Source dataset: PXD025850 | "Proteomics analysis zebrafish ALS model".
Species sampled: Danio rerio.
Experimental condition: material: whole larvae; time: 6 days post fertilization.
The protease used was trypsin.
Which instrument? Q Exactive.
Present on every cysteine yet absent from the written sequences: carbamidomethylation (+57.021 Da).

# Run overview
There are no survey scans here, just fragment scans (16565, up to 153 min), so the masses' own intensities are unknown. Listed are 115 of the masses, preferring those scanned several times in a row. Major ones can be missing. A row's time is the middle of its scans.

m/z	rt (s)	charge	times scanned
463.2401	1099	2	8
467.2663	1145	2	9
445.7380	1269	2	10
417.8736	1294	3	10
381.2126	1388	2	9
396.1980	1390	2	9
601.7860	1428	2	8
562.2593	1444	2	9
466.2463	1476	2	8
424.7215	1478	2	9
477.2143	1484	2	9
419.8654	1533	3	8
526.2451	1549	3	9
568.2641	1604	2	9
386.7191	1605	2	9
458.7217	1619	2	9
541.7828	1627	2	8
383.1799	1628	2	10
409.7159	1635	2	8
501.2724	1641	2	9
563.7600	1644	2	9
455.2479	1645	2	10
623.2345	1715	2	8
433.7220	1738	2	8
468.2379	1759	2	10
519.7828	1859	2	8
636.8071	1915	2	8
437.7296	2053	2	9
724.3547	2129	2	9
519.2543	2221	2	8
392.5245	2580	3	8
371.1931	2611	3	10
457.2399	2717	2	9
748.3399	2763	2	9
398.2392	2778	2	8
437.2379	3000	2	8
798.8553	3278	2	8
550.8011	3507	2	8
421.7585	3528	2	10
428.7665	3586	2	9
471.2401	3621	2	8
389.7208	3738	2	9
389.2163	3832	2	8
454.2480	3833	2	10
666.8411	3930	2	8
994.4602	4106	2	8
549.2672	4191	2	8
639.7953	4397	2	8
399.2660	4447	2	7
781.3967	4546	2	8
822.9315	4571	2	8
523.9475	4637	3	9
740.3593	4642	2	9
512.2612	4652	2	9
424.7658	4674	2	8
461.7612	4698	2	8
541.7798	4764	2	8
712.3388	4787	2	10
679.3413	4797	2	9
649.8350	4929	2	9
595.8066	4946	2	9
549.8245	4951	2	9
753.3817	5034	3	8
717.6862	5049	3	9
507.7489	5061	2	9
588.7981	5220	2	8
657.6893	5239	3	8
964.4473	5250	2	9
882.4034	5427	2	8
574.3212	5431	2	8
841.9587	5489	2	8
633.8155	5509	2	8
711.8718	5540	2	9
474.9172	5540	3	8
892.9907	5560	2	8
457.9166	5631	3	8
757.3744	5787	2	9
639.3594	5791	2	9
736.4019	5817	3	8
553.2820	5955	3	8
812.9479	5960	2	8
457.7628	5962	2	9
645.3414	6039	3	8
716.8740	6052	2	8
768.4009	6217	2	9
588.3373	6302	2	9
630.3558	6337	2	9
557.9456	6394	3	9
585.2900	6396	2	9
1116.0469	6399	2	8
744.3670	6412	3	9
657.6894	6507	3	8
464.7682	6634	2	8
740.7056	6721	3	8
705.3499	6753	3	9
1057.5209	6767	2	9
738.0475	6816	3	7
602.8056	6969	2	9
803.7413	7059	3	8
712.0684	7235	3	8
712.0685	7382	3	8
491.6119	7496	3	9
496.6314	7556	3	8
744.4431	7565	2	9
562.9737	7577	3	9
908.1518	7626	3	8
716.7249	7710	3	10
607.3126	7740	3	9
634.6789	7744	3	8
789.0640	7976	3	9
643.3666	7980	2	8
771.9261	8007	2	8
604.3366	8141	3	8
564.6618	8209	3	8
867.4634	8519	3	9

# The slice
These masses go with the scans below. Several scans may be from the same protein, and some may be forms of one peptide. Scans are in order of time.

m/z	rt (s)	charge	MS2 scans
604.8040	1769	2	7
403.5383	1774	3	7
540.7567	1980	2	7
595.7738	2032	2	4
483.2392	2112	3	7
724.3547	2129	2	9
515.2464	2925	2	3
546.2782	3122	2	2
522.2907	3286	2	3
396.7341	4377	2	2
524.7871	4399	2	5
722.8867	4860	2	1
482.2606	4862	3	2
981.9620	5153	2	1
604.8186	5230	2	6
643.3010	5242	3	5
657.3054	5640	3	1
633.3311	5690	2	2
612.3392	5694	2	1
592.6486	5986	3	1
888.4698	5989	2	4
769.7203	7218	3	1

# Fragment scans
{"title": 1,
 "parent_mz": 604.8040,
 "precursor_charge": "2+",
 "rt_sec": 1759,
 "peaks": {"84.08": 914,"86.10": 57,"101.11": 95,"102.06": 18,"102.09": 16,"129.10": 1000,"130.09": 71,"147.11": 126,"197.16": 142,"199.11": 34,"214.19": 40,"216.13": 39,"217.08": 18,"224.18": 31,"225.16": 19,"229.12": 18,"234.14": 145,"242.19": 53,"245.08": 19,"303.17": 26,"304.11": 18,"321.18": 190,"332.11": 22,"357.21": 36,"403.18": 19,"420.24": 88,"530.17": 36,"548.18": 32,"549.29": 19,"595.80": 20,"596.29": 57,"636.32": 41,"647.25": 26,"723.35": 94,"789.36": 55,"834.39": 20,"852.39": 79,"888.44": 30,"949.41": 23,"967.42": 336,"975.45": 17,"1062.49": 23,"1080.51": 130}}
Fragment annotation:
| m/z | ion |
|---|---|
| 147.11 | y1 +K |
| 234.14 | y2 +S |
| 321.18 | y3 +S |
| 420.24 | y4 +V |
| 549.29 | y5 +E |
| 636.32 | y6 +S |
| 723.35 | y7 +S |
| 852.39 | y8 +E |
| 967.42 | y9 +D |
| 1080.51 | y10 +I |
| 242.19 | b2 +KI |
| 357.21 | b3 +D |
| 789.36 | b7 |
| 1062.49 | b10 +VSS |
| 129.10 | y1-H2O |
| 130.09 | y1-NH3 |
| 216.13 | y2-H2O |
| 303.17 | y3-H2O |
| 834.39 | y8-H2O |
| 949.41 | y9-H2O |
| 224.18 | b2-H2O |
| 225.16 | b2-NH3 |
| 101.11 | a1 |
| 214.19 | a2 |
| 595.80 | prec-H2O^2 |
| 596.29 | prec-NH3^2 |
| 217.08 | ES internal |
| 229.12 | ID internal |
| 245.08 | DE internal |
| 304.11 | ESS internal |
| 332.11 | DES internal |
| 403.18 | SSEV internal |
| 84.08 | Imm-K-NH3 |
| 86.10 | Imm-L/I |
| 102.06 | Imm-E |
Peptide candidates:
1) KIDESSEVSSK (prob. 99%)
Source protein: Opsin-1, short-wave-sensitive 1 (opn1sw1, Q9W6A9)

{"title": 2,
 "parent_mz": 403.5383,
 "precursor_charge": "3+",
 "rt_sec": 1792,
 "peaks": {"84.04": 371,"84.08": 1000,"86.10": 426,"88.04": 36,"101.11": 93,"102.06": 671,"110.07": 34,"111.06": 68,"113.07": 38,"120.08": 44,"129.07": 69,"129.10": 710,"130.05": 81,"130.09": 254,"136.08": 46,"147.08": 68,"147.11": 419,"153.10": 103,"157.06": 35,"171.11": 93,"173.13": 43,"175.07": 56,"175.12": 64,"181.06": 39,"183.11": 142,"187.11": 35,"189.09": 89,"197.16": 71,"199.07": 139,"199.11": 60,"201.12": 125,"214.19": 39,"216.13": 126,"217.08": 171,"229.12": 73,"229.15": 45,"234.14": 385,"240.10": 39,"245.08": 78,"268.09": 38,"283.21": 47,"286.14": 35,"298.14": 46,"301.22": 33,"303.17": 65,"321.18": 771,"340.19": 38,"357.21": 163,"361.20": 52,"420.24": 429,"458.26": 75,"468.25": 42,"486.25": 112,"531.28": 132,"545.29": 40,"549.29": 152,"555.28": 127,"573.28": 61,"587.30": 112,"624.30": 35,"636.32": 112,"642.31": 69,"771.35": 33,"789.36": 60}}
Same neutral mass as scan 1, at another charge. Shared peaks include that scan's b3, b7, y1, y2, y3, y4, y5 and y6.
Fragment annotation:
| m/z | ion |
|---|---|
| 147.11 | y1 +K |
| 234.14 | y2 +S |
| 321.18 | y3 +S |
| 420.24 | y4 +V |
| 549.29 | y5 +E |
| 636.32 | y6 +S |
| 357.21 | b3 +KID |
| 486.25 | b4 +E |
| 573.28 | b5 +S |
| 789.36 | b7 +SE |
| 129.10 | y1-H2O |
| 130.09 | y1-NH3 |
| 216.13 | y2-H2O |
| 303.17 | y3-H2O |
| 531.28 | y5-H2O |
| 340.19 | b3-NH3 |
| 468.25 | b4-H2O |
| 555.28 | b5-H2O |
| 642.31 | b6-H2O |
| 771.35 | b7-H2O |
| 101.11 | a1 |
| 214.19 | a2 |
| 458.26 | a4 |
| 545.29 | a5 |
| 147.08 | SS-CO internal |
| 157.06 | SS-H2O internal |
| 175.07 | SS internal |
| 187.11 | VS internal |
| 189.09 | ES-CO internal |
| 199.07 | ES-H2O internal |
| 201.12 | ID-CO internal |
| 217.08 | ES internal |
| 229.12 | ID internal |
| 245.08 | DE internal |
| 84.04 | Imm-E-H2O |
| 84.08 | Imm-K-NH3 |
| 86.10 | Imm-L/I |
| 88.04 | Imm-D |
| 102.06 | Imm-E |
Peptide candidates:
1) KIDESSEVSSK (prob. 99%)
Source protein: Opsin-1, short-wave-sensitive 1 (opn1sw1, Q9W6A9)

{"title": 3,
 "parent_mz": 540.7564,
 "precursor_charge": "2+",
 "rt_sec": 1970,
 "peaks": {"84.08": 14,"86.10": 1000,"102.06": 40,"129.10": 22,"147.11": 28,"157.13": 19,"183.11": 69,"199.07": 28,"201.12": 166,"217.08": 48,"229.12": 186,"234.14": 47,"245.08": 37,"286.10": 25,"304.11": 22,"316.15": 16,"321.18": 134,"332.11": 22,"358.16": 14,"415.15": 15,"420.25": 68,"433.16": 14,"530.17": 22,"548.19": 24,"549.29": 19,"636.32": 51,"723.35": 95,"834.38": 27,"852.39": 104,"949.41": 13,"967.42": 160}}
Relative to scan 2, this peptide measures about 128.09 Da lighter. Shared peaks include scan 2's y1, y2, y3, y4, y5 and y6. Shifted by that mass: that scan's b3 to 229.12 (b2 here), b4 to 358.16 (b3 here).
Fragment annotation:
| m/z | ion |
|---|---|
| 147.11 | y1 +K |
| 234.14 | y2 +S |
| 321.18 | y3 +S |
| 420.25 | y4 +V |
| 549.29 | y5 +E |
| 636.32 | y6 +S |
| 723.35 | y7 +S |
| 852.39 | y8 +E |
| 967.42 | y9 +D |
| 229.12 | b2 +ID |
| 358.16 | b3 +E |
| 129.10 | y1-H2O |
| 834.38 | y8-H2O |
| 949.41 | y9-H2O |
| 201.12 | a2 |
| 199.07 | ES-H2O internal |
| 217.08 | ES internal |
| 245.08 | DE internal |
| 286.10 | ESS-H2O internal |
| 304.11 | ESS internal |
| 316.15 | SEV internal |
| 332.11 | DES internal |
| 433.16 | ESSE internal |
| 84.08 | Imm-K-NH3 |
| 86.10 | Imm-L/I |
| 102.06 | Imm-E |
Peptide candidates:
1) IDESSEVSSK (prob. 99%)
Source protein: Opsin-1, short-wave-sensitive 1 (opn1sw1, Q9W6A9)

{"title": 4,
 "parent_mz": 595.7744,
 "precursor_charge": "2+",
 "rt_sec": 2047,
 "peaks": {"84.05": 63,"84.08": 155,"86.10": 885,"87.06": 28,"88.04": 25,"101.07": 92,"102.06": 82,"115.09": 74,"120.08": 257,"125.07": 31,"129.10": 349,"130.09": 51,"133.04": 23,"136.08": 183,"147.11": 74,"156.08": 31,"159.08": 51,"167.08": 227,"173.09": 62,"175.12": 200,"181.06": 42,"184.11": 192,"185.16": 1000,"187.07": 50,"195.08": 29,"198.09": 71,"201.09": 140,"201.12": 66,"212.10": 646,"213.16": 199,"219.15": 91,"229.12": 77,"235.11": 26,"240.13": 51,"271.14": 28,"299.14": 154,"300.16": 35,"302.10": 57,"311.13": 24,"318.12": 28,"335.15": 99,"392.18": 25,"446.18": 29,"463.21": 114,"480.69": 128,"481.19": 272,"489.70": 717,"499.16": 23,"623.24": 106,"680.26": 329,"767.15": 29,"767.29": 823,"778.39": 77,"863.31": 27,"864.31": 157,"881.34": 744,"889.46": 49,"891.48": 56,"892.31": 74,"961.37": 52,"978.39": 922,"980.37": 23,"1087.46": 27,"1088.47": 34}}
Fragment annotation:
| m/z | ion |
|---|---|
| 175.12 | y1 +R |
| 335.15 | y2 +C |
| 463.21 | y3 +Q |
| 623.24 | y4 +C |
| 680.26 | y5 +G |
| 767.29 | y6 +S |
| 881.34 | y7 +N |
| 978.39 | y8 +P |
| 489.70 | y8^2 |
| 213.16 | b2 +VI |
| 318.12 | y2-NH3 |
| 446.18 | y3-NH3 |
| 864.31 | y7-NH3 |
| 480.69 | y8-H2O^2 |
| 481.19 | y8-NH3^2 |
| 185.16 | a2 |
| 184.11 | PN-CO internal |
| 212.10 | PN internal |
| 299.14 | PNS internal |
| 84.05 | Imm-Q-NH3 |
| 86.10 | Imm-L/I |
| 87.06 | Imm-N |
| 101.07 | Imm-Q |
| 133.04 | Imm-C(cam) |
Peptide candidates:
1) VIPNSGCQCR (prob. 99%)
Source protein: Alcohol dehydrogenase 8b isoform X1 (adh8b, A0AC58H0Q9)

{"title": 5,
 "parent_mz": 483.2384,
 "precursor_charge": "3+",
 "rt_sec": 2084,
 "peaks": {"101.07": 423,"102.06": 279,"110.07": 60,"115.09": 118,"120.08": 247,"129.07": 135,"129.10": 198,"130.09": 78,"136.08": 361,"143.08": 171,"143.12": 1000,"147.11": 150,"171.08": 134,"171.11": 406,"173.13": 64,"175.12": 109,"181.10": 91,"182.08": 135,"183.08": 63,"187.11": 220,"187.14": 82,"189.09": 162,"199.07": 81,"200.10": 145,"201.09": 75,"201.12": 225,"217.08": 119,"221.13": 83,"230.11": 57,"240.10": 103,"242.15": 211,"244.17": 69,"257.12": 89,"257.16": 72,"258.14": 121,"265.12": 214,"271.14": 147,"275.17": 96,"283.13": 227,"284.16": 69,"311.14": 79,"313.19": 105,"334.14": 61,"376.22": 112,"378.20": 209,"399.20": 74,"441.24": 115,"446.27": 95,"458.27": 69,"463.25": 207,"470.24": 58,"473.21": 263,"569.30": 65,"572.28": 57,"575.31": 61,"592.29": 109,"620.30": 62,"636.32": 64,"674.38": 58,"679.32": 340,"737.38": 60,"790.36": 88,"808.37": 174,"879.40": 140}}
Fragment annotation:
| m/z | ion |
|---|---|
| 147.11 | y1 +K |
| 275.17 | y2 +Q |
| 376.22 | y3 +T |
| 463.25 | y4 +S |
| 592.29 | y5 +E |
| 679.32 | y6 +S |
| 808.37 | y7 +E |
| 879.40 | y8 +A |
| 171.11 | b2 +AV |
| 242.15 | b3 +A |
| 313.19 | b4 +A |
| 441.24 | b5 +Q |
| 569.30 | b6 +Q |
| 129.10 | y1-H2O |
| 130.09 | y1-NH3 |
| 257.16 | y2-H2O |
| 258.14 | y2-NH3 |
| 790.36 | y7-H2O |
| 143.12 | a2 |
| 271.14 | AAQ internal |
| 399.20 | AAQQ internal |
| 101.07 | Imm-Q |
| 102.06 | Imm-E |
Peptide candidates:
1) AVAAQQAESESTQK (prob. 99%)
Source protein: Opsin-1, short-wave-sensitive 1 (opn1sw1, Q9W6A9)

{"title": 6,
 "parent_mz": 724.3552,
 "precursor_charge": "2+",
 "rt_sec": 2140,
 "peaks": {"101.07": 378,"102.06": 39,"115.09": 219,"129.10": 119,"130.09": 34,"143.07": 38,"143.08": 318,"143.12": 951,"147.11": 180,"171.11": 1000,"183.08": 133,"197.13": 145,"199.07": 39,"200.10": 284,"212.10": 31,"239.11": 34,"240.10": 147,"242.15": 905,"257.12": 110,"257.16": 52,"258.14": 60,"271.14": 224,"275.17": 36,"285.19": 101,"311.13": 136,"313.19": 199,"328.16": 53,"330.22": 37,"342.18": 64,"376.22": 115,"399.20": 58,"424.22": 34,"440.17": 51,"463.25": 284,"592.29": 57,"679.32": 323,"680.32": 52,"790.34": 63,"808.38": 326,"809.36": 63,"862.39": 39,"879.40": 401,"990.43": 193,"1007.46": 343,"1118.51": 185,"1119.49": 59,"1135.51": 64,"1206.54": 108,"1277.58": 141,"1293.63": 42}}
Same neutral mass as scan 5, at another charge. The peaks in common include that scan's y1, y2, y3, y4, y5, y6, y7 and y8.
Fragment annotation:
| m/z | ion |
|---|---|
| 147.11 | y1 +K |
| 275.17 | y2 +Q |
| 376.22 | y3 +T |
| 463.25 | y4 +S |
| 592.29 | y5 +E |
| 679.32 | y6 +S |
| 808.38 | y7 +E |
| 879.40 | y8 +A |
| 1007.46 | y9 +Q |
| 1135.51 | y10 +Q |
| 1277.58 | y12 +AA |
| 171.11 | b2 +AV |
| 242.15 | b3 +A |
| 313.19 | b4 +A |
| 129.10 | y1-H2O |
| 130.09 | y1-NH3 |
| 257.16 | y2-H2O |
| 258.14 | y2-NH3 |
| 990.43 | y9-NH3 |
| 1118.51 | y10-NH3 |
| 680.32 | y13-NH3^2 |
| 424.22 | b5-NH3 |
| 143.12 | a2 |
| 285.19 | a4 |
| 115.09 | AA-CO internal |
| 143.08 | AA internal |
| 200.10 | AQ internal |
| 257.12 | QQ internal |
| 271.14 | AAQ internal |
| 328.16 | AQQ internal |
| 399.20 | AAQQ internal |
| 101.07 | Imm-Q |
| 102.06 | Imm-E |
Peptide candidates:
1) AVAAQQAESESTQK (prob. 99%)
Source protein: Opsin-1, short-wave-sensitive 1 (opn1sw1, Q9W6A9)

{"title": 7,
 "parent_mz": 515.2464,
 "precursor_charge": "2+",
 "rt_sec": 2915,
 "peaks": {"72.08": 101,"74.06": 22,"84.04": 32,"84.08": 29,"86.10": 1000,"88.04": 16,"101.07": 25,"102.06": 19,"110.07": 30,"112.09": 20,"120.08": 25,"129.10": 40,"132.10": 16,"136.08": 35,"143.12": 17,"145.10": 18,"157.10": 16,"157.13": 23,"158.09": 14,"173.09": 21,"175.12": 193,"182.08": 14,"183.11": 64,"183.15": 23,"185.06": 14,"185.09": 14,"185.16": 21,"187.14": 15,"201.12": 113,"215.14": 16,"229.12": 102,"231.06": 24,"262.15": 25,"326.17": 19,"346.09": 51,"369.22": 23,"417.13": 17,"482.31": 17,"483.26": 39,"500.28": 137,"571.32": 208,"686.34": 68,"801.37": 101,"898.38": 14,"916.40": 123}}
Fragment annotation:
| m/z | ion |
|---|---|
| 175.12 | y1 +R |
| 500.28 | y4 +PLD |
| 571.32 | y5 +A |
| 686.34 | y6 +D |
| 801.37 | y7 +D |
| 916.40 | y8 +D |
| 229.12 | b2 +ID |
| 158.09 | y1-NH3 |
| 483.26 | y4-NH3 |
| 201.12 | a2 |
| 231.06 | DD internal |
| 326.17 | PLD internal |
| 346.09 | DDD internal |
| 417.13 | DDDA internal |
| 86.10 | Imm-L/I |
| 88.04 | Imm-D |
| 112.09 | Imm-R-NH3 |
Peptide candidates:
1) IDDDAPLDR (prob. 99%)
Source protein: Alcohol dehydrogenase 8b isoform X1 (adh8b, A0AC58H0Q9)

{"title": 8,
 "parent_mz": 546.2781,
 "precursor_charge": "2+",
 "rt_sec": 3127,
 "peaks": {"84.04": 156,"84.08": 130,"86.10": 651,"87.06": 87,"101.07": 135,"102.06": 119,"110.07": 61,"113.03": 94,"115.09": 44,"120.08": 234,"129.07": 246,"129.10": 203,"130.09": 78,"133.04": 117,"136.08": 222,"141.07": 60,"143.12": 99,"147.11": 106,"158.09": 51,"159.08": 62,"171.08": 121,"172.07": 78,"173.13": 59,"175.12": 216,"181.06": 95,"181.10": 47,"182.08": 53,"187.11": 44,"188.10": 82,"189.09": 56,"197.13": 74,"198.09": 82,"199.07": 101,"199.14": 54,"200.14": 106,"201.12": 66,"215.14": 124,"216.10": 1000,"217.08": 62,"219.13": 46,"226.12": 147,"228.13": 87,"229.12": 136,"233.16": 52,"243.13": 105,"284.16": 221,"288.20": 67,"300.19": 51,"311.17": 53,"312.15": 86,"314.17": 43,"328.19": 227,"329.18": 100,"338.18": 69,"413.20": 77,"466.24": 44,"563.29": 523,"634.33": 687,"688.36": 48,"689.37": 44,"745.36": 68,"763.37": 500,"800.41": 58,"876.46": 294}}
Fragment annotation:
| m/z | ion |
|---|---|
| 175.12 | y1 +R |
| 338.18 | y2 +Y |
| 466.24 | y3 +Q |
| 563.29 | y4 +P |
| 634.33 | y5 +A |
| 763.37 | y6 +E |
| 876.46 | y7 +L |
| 216.10 | b2 +TN |
| 329.18 | b3 +L |
| 158.09 | y1-NH3 |
| 745.36 | y6-H2O |
| 198.09 | b2-H2O |
| 199.07 | b2-NH3 |
| 311.17 | b3-H2O |
| 312.15 | b3-NH3 |
| 188.10 | a2 |
| 200.14 | NL-CO internal |
| 215.14 | LE-CO internal |
| 226.12 | PQ internal |
| 228.13 | NL internal |
| 243.13 | LE internal |
| 314.17 | LEA internal |
| 84.04 | Imm-E-H2O |
| 86.10 | Imm-L/I |
| 87.06 | Imm-N |
| 101.07 | Imm-Q |
| 102.06 | Imm-E |
| 136.08 | Imm-Y |
Peptide candidates:
1) TNLEAPQYR (prob. 99%)
Source protein: Prolyl endopeptidase isoform X1 (prep, A0AC58I311)

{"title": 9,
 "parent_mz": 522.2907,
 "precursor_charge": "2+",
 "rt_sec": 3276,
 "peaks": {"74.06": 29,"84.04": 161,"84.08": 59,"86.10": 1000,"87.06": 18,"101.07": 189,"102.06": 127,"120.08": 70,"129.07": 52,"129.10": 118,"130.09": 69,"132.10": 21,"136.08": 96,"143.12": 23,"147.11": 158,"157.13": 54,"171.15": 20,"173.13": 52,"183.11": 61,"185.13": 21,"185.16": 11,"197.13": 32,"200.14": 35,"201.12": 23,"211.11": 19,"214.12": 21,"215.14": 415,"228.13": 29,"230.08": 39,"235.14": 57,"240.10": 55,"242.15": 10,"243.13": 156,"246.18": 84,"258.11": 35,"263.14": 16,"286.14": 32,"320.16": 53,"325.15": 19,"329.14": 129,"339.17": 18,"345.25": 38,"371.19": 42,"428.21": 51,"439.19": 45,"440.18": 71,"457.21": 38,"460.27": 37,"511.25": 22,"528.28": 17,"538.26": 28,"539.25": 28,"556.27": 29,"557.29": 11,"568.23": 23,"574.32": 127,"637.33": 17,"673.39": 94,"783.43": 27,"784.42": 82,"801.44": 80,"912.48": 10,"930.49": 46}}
Fragment annotation:
| m/z | ion |
|---|---|
| 147.11 | y1 +K |
| 246.18 | y2 +V |
| 345.25 | y3 +V |
| 460.27 | y4 +D |
| 574.32 | y5 +N |
| 673.39 | y6 +V |
| 801.44 | y7 +Q |
| 930.49 | y8 +E |
| 243.13 | b2 +LE |
| 371.19 | b3 +Q |
| 129.10 | y1-H2O |
| 130.09 | y1-NH3 |
| 557.29 | y5-NH3 |
| 783.43 | y7-H2O |
| 784.42 | y7-NH3 |
| 912.48 | y8-H2O |
| 215.14 | a2 |
| 200.14 | QV-CO internal |
| 214.12 | VN internal |
| 228.13 | QV internal |
| 230.08 | ND internal |
| 240.10 | EQ-H2O internal |
| 258.11 | EQ internal |
| 329.14 | VND internal |
| 428.21 | VNDV internal |
| 457.21 | QVND internal |
| 84.04 | Imm-E-H2O |
| 84.08 | Imm-K-NH3 |
| 86.10 | Imm-L/I |
| 87.06 | Imm-N |
| 101.07 | Imm-Q |
| 102.06 | Imm-E |
Peptide candidates:
1) LEQVNDVVK (prob. 99%)
Source protein: Alcohol dehydrogenase 8b isoform X1 (adh8b, A0AC58H0Q9)

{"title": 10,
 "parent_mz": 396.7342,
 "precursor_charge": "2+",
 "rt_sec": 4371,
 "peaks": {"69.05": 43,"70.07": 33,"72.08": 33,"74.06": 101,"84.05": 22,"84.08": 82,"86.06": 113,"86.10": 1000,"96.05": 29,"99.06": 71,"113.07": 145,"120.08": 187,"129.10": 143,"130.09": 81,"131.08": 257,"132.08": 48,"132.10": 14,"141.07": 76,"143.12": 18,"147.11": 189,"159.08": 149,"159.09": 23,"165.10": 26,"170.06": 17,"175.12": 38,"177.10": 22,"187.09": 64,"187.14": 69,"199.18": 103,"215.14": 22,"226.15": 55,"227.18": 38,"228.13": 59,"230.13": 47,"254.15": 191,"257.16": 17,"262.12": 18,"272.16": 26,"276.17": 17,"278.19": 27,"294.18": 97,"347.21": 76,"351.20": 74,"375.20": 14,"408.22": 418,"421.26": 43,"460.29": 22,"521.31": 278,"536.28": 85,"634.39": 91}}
Fragment annotation:
| m/z | ion |
|---|---|
| 147.11 | y1 +K |
| 294.18 | y2 +F |
| 351.20 | y3 +G |
| 408.22 | y4 +G |
| 521.31 | y5 +L |
| 634.39 | y6 +L |
| 159.08 | b2 +GT |
| 272.16 | b3 +L |
| 129.10 | y1-H2O |
| 130.09 | y1-NH3 |
| 276.17 | y2-H2O |
| 141.07 | b2-H2O |
| 254.15 | b3-H2O |
| 131.08 | a2 |
| 187.14 | TL-CO internal |
| 199.18 | LL-CO internal |
| 215.14 | TL internal |
| 227.18 | LL internal |
| 228.13 | LGG internal |
| 262.12 | GGF internal |
| 375.20 | LGGF internal |
| 74.06 | Imm-T |
| 84.08 | Imm-K-NH3 |
| 86.10 | Imm-L/I |
| 120.08 | Imm-F |
Peptide candidates:
1) GTLLGGFK (prob. 99%)
Source protein: Alcohol dehydrogenase 8b isoform X1 (adh8b, A0AC58H0Q9)

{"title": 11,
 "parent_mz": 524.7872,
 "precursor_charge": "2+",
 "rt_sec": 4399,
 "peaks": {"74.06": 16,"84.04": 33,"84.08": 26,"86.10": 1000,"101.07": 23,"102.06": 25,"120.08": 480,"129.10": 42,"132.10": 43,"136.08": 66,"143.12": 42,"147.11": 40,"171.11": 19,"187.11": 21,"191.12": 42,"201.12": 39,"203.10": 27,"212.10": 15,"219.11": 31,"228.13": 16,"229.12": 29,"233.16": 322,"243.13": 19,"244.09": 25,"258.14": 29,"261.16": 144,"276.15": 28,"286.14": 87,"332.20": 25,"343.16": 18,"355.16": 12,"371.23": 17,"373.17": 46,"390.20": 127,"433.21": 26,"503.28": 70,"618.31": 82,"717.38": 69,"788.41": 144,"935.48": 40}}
Fragment annotation:
| m/z | ion |
|---|---|
| 147.11 | y1 +K |
| 276.15 | y2 +E |
| 390.20 | y3 +N |
| 503.28 | y4 +I |
| 618.31 | y5 +D |
| 717.38 | y6 +V |
| 788.41 | y7 +A |
| 935.48 | y8 +F |
| 261.16 | b2 +IF |
| 332.20 | b3 +A |
| 129.10 | y1-H2O |
| 258.14 | y2-H2O |
| 373.17 | y3-NH3 |
| 233.16 | a2 |
| 143.12 | AV-CO internal |
| 171.11 | AV internal |
| 191.12 | FA-CO internal |
| 201.12 | DI-CO internal |
| 219.11 | FA internal |
| 228.13 | IN internal |
| 229.12 | DI internal |
| 244.09 | NE internal |
| 286.14 | AVD internal |
| 343.16 | DIN internal |
| 433.21 | FAVD internal |
| 84.04 | Imm-E-H2O |
| 84.08 | Imm-K-NH3 |
| 86.10 | Imm-L/I |
| 102.06 | Imm-E |
| 120.08 | Imm-F |
Peptide candidates:
1) IFAVDINEK (prob. 99%)
Source protein: Alcohol dehydrogenase 8b isoform X1 (adh8b, A0AC58H0Q9)

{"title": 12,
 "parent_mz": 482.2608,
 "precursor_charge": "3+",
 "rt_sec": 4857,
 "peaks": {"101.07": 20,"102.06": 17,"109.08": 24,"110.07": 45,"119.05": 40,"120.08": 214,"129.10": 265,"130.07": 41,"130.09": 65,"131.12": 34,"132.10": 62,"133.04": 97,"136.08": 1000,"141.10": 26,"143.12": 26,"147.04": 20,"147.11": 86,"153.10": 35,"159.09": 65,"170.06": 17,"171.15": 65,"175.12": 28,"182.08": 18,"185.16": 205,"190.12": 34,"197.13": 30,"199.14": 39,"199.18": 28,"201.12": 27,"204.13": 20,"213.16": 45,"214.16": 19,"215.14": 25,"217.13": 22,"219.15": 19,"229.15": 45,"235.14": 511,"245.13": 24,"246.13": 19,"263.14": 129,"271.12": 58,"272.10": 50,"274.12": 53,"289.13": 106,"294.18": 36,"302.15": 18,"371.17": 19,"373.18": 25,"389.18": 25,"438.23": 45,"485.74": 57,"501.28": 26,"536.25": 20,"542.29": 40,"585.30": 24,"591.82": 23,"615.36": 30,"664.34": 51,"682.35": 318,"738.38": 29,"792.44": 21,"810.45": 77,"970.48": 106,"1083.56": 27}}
Fragment annotation:
| m/z | ion |
|---|---|
| 147.11 | y1 +K |
| 294.18 | y2 +F |
| 438.23 | y4 +GS |
| 585.30 | y5 +F |
| 682.35 | y6 +P |
| 810.45 | y7 +K |
| 970.48 | y8 +C |
| 485.74 | y8^2 |
| 1083.56 | y9 +I |
| 542.29 | y9^2 |
| 591.82 | y10^2 +V |
| 263.14 | b2 +YV |
| 129.10 | y1-H2O |
| 130.09 | y1-NH3 |
| 664.34 | y6-H2O |
| 792.44 | y7-H2O |
| 245.13 | b2-H2O |
| 235.14 | a2 |
| 171.15 | VV-CO internal |
| 185.16 | VI-CO internal |
| 199.14 | VV internal |
| 213.16 | VI internal |
| 246.13 | IC-CO internal |
| 274.12 | IC internal |
| 289.13 | CK internal |
| 302.15 | PFG internal |
| 389.18 | PFGS internal |
| 501.28 | VICK internal |
| 536.25 | PFGSF internal |
| 120.08 | Imm-F |
| 133.04 | Imm-C(cam) |
| 136.08 | Imm-Y |
Peptide candidates:
1) YVVICKPFGSFK (prob. 99%)
Source protein: Opsin-1, short-wave-sensitive 1 (opn1sw1, Q9W6A9)

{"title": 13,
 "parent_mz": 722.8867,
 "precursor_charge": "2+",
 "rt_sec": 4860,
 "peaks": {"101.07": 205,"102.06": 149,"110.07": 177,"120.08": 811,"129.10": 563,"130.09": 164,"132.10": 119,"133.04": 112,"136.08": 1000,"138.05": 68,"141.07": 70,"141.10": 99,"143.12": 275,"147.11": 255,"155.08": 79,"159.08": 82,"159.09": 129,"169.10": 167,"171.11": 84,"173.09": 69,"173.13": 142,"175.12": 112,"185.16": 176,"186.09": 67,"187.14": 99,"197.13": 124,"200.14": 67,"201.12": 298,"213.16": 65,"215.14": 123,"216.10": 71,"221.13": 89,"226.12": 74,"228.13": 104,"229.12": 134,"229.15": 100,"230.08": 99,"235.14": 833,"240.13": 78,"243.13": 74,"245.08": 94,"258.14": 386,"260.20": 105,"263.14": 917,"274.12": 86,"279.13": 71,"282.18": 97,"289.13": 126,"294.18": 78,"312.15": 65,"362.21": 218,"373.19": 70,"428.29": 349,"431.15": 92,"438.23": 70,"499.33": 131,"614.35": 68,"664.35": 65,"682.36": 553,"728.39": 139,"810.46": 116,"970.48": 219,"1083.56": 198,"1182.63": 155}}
The same neutral mass as scan 12, in a different charge state and at about the same time. Shared peaks include that scan's b2, y1, y2, y4, y6, y7, y8 and y9.
Fragment annotation:
| m/z | ion |
|---|---|
| 147.11 | y1 +K |
| 294.18 | y2 +F |
| 438.23 | y4 +GS |
| 682.36 | y6 +PF |
| 810.46 | y7 +K |
| 970.48 | y8 +C |
| 1083.56 | y9 +I |
| 1182.63 | y10 +V |
| 263.14 | b2 +YV |
| 362.21 | b3 +V |
| 129.10 | y1-H2O |
| 130.09 | y1-NH3 |
| 664.35 | y6-H2O |
| 235.14 | a2 |
| 185.16 | VI-CO internal |
| 213.16 | VI internal |
| 274.12 | IC internal |
| 289.13 | CK internal |
| 373.19 | VIC internal |
| 120.08 | Imm-F |
| 133.04 | Imm-C(cam) |
| 136.08 | Imm-Y |
Peptide candidates:
1) YVVICKPFGSFK (prob. 99%)
Source protein: Opsin-1, short-wave-sensitive 1 (opn1sw1, Q9W6A9)

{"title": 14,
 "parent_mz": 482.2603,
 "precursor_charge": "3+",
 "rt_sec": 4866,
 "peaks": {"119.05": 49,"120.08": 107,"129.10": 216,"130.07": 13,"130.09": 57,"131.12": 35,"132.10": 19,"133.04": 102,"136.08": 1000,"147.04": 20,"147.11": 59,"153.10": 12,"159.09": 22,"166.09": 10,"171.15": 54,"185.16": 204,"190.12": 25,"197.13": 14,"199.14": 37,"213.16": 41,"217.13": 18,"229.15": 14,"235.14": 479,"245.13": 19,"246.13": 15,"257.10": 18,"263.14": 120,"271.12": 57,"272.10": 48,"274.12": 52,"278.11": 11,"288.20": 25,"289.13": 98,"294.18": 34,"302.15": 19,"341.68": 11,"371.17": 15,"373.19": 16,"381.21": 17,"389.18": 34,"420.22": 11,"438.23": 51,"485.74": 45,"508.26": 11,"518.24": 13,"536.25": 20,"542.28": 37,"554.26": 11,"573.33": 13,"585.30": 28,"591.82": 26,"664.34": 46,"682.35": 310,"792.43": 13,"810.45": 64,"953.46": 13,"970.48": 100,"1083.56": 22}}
Same neutral mass as scan 13, in a different charge state and at about the same time. The peaks in common include scan 13's b2, y1, y2, y4, y6, y7, y8 and y9.
Fragment annotation:
| m/z | ion |
|---|---|
| 147.11 | y1 +K |
| 294.18 | y2 +F |
| 381.21 | y3 +S |
| 438.23 | y4 +G |
| 585.30 | y5 +F |
| 682.35 | y6 +P |
| 341.68 | y6^2 |
| 810.45 | y7 +K |
| 970.48 | y8 +C |
| 485.74 | y8^2 |
| 1083.56 | y9 +I |
| 542.28 | y9^2 |
| 591.82 | y10^2 +V |
| 263.14 | b2 +YV |
| 129.10 | y1-H2O |
| 130.09 | y1-NH3 |
| 420.22 | y4-H2O |
| 664.34 | y6-H2O |
| 792.43 | y7-H2O |
| 953.46 | y8-NH3 |
| 245.13 | b2-H2O |
| 235.14 | a2 |
| 171.15 | VV-CO internal |
| 185.16 | VI-CO internal |
| 199.14 | VV internal |
| 213.16 | VI internal |
| 246.13 | IC-CO internal |
| 274.12 | IC internal |
| 289.13 | CK internal |
| 302.15 | PFG internal |
| 389.18 | PFGS internal |
| 536.25 | PFGSF internal |
| 120.08 | Imm-F |
| 133.04 | Imm-C(cam) |
| 136.08 | Imm-Y |
Peptide candidates:
1) YVVICKPFGSFK (prob. 99%)
Source protein: Opsin-1, short-wave-sensitive 1 (opn1sw1, Q9W6A9)

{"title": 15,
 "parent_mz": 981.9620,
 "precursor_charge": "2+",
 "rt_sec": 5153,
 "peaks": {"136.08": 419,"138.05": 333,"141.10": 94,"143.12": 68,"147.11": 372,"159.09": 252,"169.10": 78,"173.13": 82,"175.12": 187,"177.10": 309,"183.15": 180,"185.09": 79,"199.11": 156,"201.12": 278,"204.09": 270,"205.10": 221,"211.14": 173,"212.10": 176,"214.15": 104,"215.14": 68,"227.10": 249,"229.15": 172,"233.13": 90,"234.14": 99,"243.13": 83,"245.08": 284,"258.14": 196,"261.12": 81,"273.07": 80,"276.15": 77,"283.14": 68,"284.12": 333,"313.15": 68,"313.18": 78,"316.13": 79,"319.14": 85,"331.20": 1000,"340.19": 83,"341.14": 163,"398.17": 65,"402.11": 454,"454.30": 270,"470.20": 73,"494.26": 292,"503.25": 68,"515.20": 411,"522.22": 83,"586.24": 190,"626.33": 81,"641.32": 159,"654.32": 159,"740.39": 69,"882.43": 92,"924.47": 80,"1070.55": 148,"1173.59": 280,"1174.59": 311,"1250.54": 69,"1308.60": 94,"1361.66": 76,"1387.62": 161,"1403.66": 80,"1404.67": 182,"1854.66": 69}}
Fragment annotation:
| m/z | ion |
|---|---|
| 147.11 | y1 +K |
| 234.14 | y2 +S |
| 331.20 | y3 +P |
| 494.26 | y4 +Y |
| 641.32 | y5 +F |
| 740.39 | y6 +V |
| 1070.55 | y9 +TTQ |
| 1361.66 | y11 +YQ |
| 205.10 | b2 +GF |
| 319.14 | b3 +N |
| 313.18 | y3-H2O |
| 470.20 | b5-NH3 |
| 177.10 | a2 |
| 283.14 | NPA internal |
| 284.12 | PAD internal |
| 398.17 | NPAD internal |
| 136.08 | Imm-Y |
Peptide candidates:
1) GFNPADYQTTQVFYPSK (prob. 99%)
Source protein: Prolyl endopeptidase isoform X1 (prep, A0AC58I311)

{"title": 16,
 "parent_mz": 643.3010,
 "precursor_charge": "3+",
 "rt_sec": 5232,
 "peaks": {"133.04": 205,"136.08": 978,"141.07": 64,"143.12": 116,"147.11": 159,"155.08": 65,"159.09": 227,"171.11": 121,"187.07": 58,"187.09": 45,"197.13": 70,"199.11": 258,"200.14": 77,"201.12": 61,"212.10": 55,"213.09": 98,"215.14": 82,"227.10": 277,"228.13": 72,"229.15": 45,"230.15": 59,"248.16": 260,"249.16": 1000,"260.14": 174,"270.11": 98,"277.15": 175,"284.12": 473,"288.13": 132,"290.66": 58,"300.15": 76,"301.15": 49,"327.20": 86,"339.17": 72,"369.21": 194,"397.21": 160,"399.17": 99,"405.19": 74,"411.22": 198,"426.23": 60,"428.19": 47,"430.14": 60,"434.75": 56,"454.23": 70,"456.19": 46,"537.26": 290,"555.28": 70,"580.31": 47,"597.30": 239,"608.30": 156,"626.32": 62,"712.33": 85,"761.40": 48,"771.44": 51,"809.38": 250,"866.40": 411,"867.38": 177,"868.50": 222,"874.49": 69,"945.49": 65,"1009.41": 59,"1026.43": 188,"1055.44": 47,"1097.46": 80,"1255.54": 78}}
Fragment annotation:
| m/z | ion |
|---|---|
| 147.11 | y1 +K |
| 248.16 | y2 +T |
| 411.22 | y3 +Y |
| 597.30 | y4 +W |
| 712.33 | y5 +D |
| 809.38 | y6 +P |
| 405.19 | y6^2 |
| 866.40 | y7 +G |
| 1026.43 | y8 +C |
| 1097.46 | y9 +A |
| 1255.54 | y11 +GT |
| 277.15 | b2 +YI |
| 230.15 | y2-H2O |
| 1009.41 | y8-NH3 |
| 249.16 | a2 |
| 143.12 | GL-CO internal |
| 155.08 | GP internal |
| 171.11 | GL internal |
| 187.07 | EG internal |
| 199.11 | PE-CO internal |
| 213.09 | PD internal |
| 227.10 | PE internal |
| 228.13 | GLG internal |
| 270.11 | GPD internal |
| 284.12 | PEG internal |
| 300.15 | EGL internal |
| 397.21 | IPEG internal |
| 399.17 | PDW internal |
| 430.14 | CGPD internal |
| 454.23 | PEGLG internal |
| 456.19 | GPDW internal |
| 555.28 | PEGLGT internal |
| 133.04 | Imm-C(cam) |
| 136.08 | Imm-Y |
| 159.09 | Imm-W |
Peptide candidates:
1) YIPEGLGTACGPDWYTK (prob. 99%)
Source protein: Opsin-1, short-wave-sensitive 1 (opn1sw1, Q9W6A9)

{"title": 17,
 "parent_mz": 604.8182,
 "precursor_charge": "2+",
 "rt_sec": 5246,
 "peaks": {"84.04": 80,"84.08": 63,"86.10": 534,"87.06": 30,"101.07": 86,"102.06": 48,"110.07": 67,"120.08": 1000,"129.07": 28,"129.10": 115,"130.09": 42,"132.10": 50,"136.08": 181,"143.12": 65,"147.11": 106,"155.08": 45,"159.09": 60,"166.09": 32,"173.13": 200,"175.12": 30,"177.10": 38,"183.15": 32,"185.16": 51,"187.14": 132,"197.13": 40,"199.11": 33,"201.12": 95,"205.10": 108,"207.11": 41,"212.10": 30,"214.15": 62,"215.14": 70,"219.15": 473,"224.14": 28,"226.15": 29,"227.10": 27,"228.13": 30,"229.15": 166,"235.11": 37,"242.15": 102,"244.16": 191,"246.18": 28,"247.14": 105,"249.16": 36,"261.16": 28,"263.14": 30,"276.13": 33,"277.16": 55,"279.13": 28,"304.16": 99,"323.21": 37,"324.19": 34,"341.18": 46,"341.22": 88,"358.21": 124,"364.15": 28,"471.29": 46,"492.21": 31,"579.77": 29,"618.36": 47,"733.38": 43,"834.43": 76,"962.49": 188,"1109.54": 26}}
Fragment annotation:
| m/z | ion |
|---|---|
| 147.11 | y1 +K |
| 244.16 | y2 +P |
| 358.21 | y3 +N |
| 471.29 | y4 +L |
| 618.36 | y5 +F |
| 733.38 | y6 +D |
| 834.43 | y7 +T |
| 962.49 | y9 +GA |
| 247.14 | b2 +VF |
| 304.16 | b3 +G |
| 129.10 | y1-H2O |
| 130.09 | y1-NH3 |
| 226.15 | y2-H2O |
| 341.18 | y3-NH3 |
| 219.15 | a2 |
| 101.07 | GA-CO internal |
| 129.07 | GA internal |
| 177.10 | FG-CO internal |
| 205.10 | FG internal |
| 212.10 | NP internal |
| 228.13 | LN internal |
| 261.16 | FL internal |
| 276.13 | FGA internal |
| 364.15 | TDF internal |
| 84.08 | Imm-K-NH3 |
| 86.10 | Imm-L/I |
| 87.06 | Imm-N |
| 120.08 | Imm-F |
Peptide candidates:
1) VFGATDFLNPK (prob. 99%)
Source protein: Alcohol dehydrogenase 8b isoform X1 (adh8b, A0AC58H0Q9)

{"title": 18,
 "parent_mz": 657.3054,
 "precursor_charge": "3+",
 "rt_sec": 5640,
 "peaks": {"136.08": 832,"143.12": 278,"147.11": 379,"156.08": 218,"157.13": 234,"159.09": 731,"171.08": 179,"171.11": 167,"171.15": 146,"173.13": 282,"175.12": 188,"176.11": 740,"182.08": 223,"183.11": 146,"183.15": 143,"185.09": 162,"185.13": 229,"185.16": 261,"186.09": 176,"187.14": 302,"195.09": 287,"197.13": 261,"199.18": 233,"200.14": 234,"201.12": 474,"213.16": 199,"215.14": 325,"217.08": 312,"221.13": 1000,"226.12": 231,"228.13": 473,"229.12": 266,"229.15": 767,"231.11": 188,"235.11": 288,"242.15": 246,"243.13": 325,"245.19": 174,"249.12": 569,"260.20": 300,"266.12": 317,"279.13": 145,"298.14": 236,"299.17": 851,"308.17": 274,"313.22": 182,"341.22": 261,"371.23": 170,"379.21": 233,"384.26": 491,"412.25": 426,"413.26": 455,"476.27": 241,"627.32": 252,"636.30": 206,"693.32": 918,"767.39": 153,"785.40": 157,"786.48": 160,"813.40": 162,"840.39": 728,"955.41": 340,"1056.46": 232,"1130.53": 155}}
Fragment annotation:
| m/z | ion |
|---|---|
| 147.11 | y1 +K |
| 260.20 | y2 +I |
| 476.27 | y4 +SE |
| 636.30 | y5 +C |
| 693.32 | y6 +G |
| 840.39 | y7 +F |
| 955.41 | y8 +D |
| 1056.46 | y9 +T |
| 249.12 | b2 +FT |
| 627.32 | b6 |
| 813.40 | b7 +W |
| 1130.53 | b10 +TTD |
| 371.23 | y3-H2O |
| 231.11 | b2-H2O |
| 221.13 | a2 |
| 785.40 | a7 |
| 266.12 | GHA internal |
| 308.17 | IGH internal |
| 379.21 | IGHA internal |
| 159.09 | Imm-W |
Peptide candidates:
1) FTIGHAWTTDFGCSEIK (prob. 99%)
Source protein: Prolyl endopeptidase isoform X1 (prep, A0AC58I311)

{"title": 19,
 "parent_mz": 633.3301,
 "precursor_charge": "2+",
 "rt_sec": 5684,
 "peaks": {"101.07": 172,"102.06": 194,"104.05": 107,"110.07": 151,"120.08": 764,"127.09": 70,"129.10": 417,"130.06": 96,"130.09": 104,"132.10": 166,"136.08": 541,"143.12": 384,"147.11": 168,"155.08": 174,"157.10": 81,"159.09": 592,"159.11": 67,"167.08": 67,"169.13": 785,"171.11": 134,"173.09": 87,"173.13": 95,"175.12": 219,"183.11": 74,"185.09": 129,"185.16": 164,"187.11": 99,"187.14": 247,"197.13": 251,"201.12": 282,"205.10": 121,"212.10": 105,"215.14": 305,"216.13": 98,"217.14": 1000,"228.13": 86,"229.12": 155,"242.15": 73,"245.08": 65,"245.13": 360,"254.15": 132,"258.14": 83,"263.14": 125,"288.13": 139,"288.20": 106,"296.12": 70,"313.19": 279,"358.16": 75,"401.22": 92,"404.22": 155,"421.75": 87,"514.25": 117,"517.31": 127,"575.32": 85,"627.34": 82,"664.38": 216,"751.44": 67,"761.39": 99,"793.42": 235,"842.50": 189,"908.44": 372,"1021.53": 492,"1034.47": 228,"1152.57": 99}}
Fragment annotation:
| m/z | ion |
|---|---|
| 175.12 | y1 +R |
| 404.22 | y3 +TQ |
| 517.31 | y4 +I |
| 664.38 | y5 +F |
| 793.42 | y6 +E |
| 908.44 | y7 +D |
| 1021.53 | y8 +L |
| 1152.57 | y9 +M |
| 245.13 | b2 +IM |
| 217.14 | a2 |
| 358.16 | LDE internal |
| 101.07 | Imm-Q |
| 102.06 | Imm-E |
| 104.05 | Imm-M |
| 120.08 | Imm-F |
Peptide candidates:
1) IMLDEFITQR (prob. 99%)
Source protein: Alcohol dehydrogenase 8b isoform X1 (adh8b, A0AC58H0Q9)

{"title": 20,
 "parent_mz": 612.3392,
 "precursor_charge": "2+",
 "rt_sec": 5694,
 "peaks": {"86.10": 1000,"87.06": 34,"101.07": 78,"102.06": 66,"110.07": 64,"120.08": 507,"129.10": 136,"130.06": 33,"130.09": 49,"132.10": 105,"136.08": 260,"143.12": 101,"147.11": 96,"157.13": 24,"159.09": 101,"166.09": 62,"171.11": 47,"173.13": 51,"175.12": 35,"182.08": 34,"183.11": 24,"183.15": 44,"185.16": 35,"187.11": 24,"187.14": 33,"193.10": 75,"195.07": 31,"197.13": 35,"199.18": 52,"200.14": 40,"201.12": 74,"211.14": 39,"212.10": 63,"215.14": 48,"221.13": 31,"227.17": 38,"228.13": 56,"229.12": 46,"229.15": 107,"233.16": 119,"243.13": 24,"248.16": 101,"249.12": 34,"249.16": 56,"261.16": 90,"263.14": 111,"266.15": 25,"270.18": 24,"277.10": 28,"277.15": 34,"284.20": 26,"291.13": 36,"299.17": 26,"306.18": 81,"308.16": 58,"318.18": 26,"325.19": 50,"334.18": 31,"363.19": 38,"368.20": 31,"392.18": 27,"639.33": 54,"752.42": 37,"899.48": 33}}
Fragment annotation:
| m/z | ion |
|---|---|
| 147.11 | y1 +K |
| 248.16 | y2 +T |
| 363.19 | y3 +D |
| 639.33 | y5 +YI |
| 752.42 | y6 +I |
| 899.48 | y7 +F |
| 212.10 | b2 +NP |
| 325.19 | b3 +L |
| 129.10 | y1-H2O |
| 130.09 | y1-NH3 |
| 368.20 | y6-NH3^2 |
| 195.07 | b2-NH3 |
| 308.16 | b3-NH3 |
| 87.06 | a1 |
| 183.15 | PL-CO internal |
| 201.12 | ID-CO internal |
| 211.14 | PL internal |
| 229.12 | ID internal |
| 233.16 | LF-CO internal |
| 249.16 | IY-CO internal |
| 261.16 | LF internal |
| 277.15 | IY internal |
| 392.18 | YID internal |
| 86.10 | Imm-L/I |
| 120.08 | Imm-F |
| 136.08 | Imm-Y |
Peptide candidates:
1) NPLFIYIDTK (prob. 99%)
Source protein: Prolyl endopeptidase isoform X1 (prep, A0AC58I311)

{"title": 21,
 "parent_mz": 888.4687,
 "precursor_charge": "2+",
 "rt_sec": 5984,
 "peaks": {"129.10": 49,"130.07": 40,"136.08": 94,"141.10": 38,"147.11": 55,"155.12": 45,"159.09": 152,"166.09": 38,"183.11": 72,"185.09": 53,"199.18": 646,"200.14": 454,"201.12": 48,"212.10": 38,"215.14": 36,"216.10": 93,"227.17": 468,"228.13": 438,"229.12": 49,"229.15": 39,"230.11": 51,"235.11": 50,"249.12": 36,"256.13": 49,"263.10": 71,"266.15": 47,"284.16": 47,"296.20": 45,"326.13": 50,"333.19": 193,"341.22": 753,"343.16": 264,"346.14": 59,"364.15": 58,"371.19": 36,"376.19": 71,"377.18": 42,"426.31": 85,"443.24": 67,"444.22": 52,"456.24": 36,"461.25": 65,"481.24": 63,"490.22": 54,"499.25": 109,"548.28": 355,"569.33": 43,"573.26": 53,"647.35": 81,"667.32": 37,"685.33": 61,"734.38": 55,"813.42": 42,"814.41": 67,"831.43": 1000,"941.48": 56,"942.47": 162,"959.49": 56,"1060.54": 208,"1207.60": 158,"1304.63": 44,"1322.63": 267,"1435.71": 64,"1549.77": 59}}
Fragment annotation:
| m/z | ion |
|---|---|
| 147.11 | y1 +K |
| 333.19 | y2 +W |
| 461.25 | y3 +Q |
| 548.28 | y4 +S |
| 647.35 | y5 +V |
| 734.38 | y6 +S |
| 831.43 | y7 +P |
| 959.49 | y8 +Q |
| 1060.54 | y9 +T |
| 1207.60 | y10 +F |
| 1322.63 | y11 +D |
| 1435.71 | y12 +I |
| 1549.77 | y13 +N |
| 227.17 | b2 +LI |
| 341.22 | b3 +N |
| 569.33 | b5 +ID |
| 129.10 | y1-H2O |
| 443.24 | y3-H2O |
| 444.22 | y3-NH3 |
| 813.42 | y7-H2O |
| 814.41 | y7-NH3 |
| 941.48 | y8-H2O |
| 942.47 | y8-NH3 |
| 1304.63 | y11-H2O |
| 199.18 | a2 |
| 185.09 | PS internal |
| 200.14 | IN-CO internal |
| 201.12 | ID-CO internal |
| 212.10 | TQ-H2O internal |
| 216.10 | SQ internal |
| 228.13 | IN internal |
| 229.12 | ID internal |
| 230.11 | TQ internal |
| 235.11 | DF-CO internal |
| 249.12 | FT internal |
| 263.10 | DF internal |
| 266.15 | PSV-H2O internal |
| 284.16 | PSV internal |
| 343.16 | NID internal |
| 346.14 | DFT-H2O internal |
| 364.15 | DFT internal |
| 371.19 | PSVS internal |
| 376.19 | IDF internal |
| 377.18 | FTQ internal |
| 456.24 | INID internal |
| 499.25 | PSVSQ internal |
| 685.33 | PSVSQW internal |
| 159.09 | Imm-W |
Peptide candidates:
1) LINIDFTQPSVSQWK (prob. 99%)
Source protein: Prolyl endopeptidase isoform X1 (prep, A0AC58I311)

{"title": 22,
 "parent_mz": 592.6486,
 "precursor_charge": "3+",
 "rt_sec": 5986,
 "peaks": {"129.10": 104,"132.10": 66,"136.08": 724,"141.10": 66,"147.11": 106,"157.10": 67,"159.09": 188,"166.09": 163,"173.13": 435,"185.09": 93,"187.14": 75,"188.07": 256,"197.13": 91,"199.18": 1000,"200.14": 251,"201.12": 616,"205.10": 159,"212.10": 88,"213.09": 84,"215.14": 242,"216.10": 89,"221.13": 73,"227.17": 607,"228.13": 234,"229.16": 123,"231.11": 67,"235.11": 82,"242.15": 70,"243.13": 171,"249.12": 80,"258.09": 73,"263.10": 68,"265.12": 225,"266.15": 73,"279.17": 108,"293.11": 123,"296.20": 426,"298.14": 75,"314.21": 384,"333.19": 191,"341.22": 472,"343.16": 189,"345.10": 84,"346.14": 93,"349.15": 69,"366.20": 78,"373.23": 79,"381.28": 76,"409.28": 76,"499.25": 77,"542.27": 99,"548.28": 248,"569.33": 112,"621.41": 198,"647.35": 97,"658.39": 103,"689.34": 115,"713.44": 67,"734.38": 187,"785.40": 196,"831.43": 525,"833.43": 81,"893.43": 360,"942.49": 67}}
Same neutral mass as scan 21, in a different charge state and at about the same time. Recurring here: scan 21's b3, b5, y1, y2, y4, y5, y6 and y7.
Fragment annotation:
| m/z | ion |
|---|---|
| 147.11 | y1 +K |
| 333.19 | y2 +W |
| 548.28 | y4 +SQ |
| 647.35 | y5 +V |
| 734.38 | y6 +S |
| 831.43 | y7 +P |
| 227.17 | b2 +LI |
| 341.22 | b3 +N |
| 569.33 | b5 +ID |
| 129.10 | y1-H2O |
| 199.18 | a2 |
| 343.16 | NID internal |
| 499.25 | PSVSQ internal |
| 159.09 | Imm-W |
Peptide candidates:
1) LINIDFTQPSVSQWK (prob. 99%)
Source protein: Prolyl endopeptidase isoform X1 (prep, A0AC58I311)

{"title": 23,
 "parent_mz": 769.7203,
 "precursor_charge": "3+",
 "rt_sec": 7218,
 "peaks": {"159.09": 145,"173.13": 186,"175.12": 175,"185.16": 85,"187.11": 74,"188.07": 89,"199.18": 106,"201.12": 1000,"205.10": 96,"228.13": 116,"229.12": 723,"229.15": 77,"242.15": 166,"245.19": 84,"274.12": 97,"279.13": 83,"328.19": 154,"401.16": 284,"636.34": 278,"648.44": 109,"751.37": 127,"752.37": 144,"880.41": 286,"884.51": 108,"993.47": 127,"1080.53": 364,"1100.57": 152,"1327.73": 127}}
Fragment annotation:
| m/z | ion |
|---|---|
| 175.12 | y1 +R |
| 636.34 | y5 |
| 751.37 | y6 +D |
| 880.41 | y7 +E |
| 1080.53 | y9 +SL |
| 229.12 | b2 +DL |
| 328.19 | b3 +V |
| 201.12 | a2 |
| 187.11 | VS internal |
| 228.13 | LN internal |
| 242.15 | IQ internal |
Peptide candidates:
1) DLVSDIQAAGGTVSLEDLNSFR (prob. 90%)
Source protein: Glutathione hydrolase (ggt5a, E9QDV5)

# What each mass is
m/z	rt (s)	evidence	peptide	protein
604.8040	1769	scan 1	KIDESSEVSSK	opn1sw1
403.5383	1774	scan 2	KIDESSEVSSK	opn1sw1
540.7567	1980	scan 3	IDESSEVSSK	opn1sw1
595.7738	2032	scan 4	VIPNSGCQCR	adh8b
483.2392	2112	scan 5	AVAAQQAESESTQK	opn1sw1
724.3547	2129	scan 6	AVAAQQAESESTQK	opn1sw1
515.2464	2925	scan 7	IDDDAPLDR	adh8b
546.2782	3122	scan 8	TNLEAPQYR	prep
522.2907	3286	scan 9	LEQVNDVVK	adh8b
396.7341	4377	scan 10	GTLLGGFK	adh8b
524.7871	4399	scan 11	IFAVDINEK	adh8b
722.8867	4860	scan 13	YVVICKPFGSFK	opn1sw1
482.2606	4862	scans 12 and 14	YVVICKPFGSFK	opn1sw1
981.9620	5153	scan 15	GFNPADYQTTQVFYPSK	prep
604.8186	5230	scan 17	VFGATDFLNPK	adh8b
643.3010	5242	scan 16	YIPEGLGTACGPDWYTK	opn1sw1
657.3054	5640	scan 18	FTIGHAWTTDFGCSEIK	prep
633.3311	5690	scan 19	IMLDEFITQR	adh8b
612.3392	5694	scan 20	NPLFIYIDTK	prep
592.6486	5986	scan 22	LINIDFTQPSVSQWK	prep
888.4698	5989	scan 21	LINIDFTQPSVSQWK	prep
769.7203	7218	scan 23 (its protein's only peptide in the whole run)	DLVSDIQAAGGTVSLEDLNSFR	ggt5a (rests on one peptide)

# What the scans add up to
- Scans 1, 2, 3, 5, 6, 12, 13, 14 and 16: 5 peptides of Opsin-1, short-wave-sensitive 1 (opn1sw1, Q9W6A9). These scans cover residues 129-140, 171-187, 225-238 and 318-328 of its 336 residues.
- Scans 4, 7, 9, 10, 11, 17 and 19: 7 peptides of Alcohol dehydrogenase 8b isoform X1 (adh8b, A0AC58H0Q9). These scans cover residues 91-100, 162-170, 221-229, 236-246, 316-323, 340-349 and 352-360 of its 376 residues.
- Scans 8, 15, 18, 20, 21 and 22: 5 peptides of Prolyl endopeptidase isoform X1 (prep, A0AC58I311). These scans cover residues 303-326, 428-444, 588-604 and 667-676 of its 709 residues.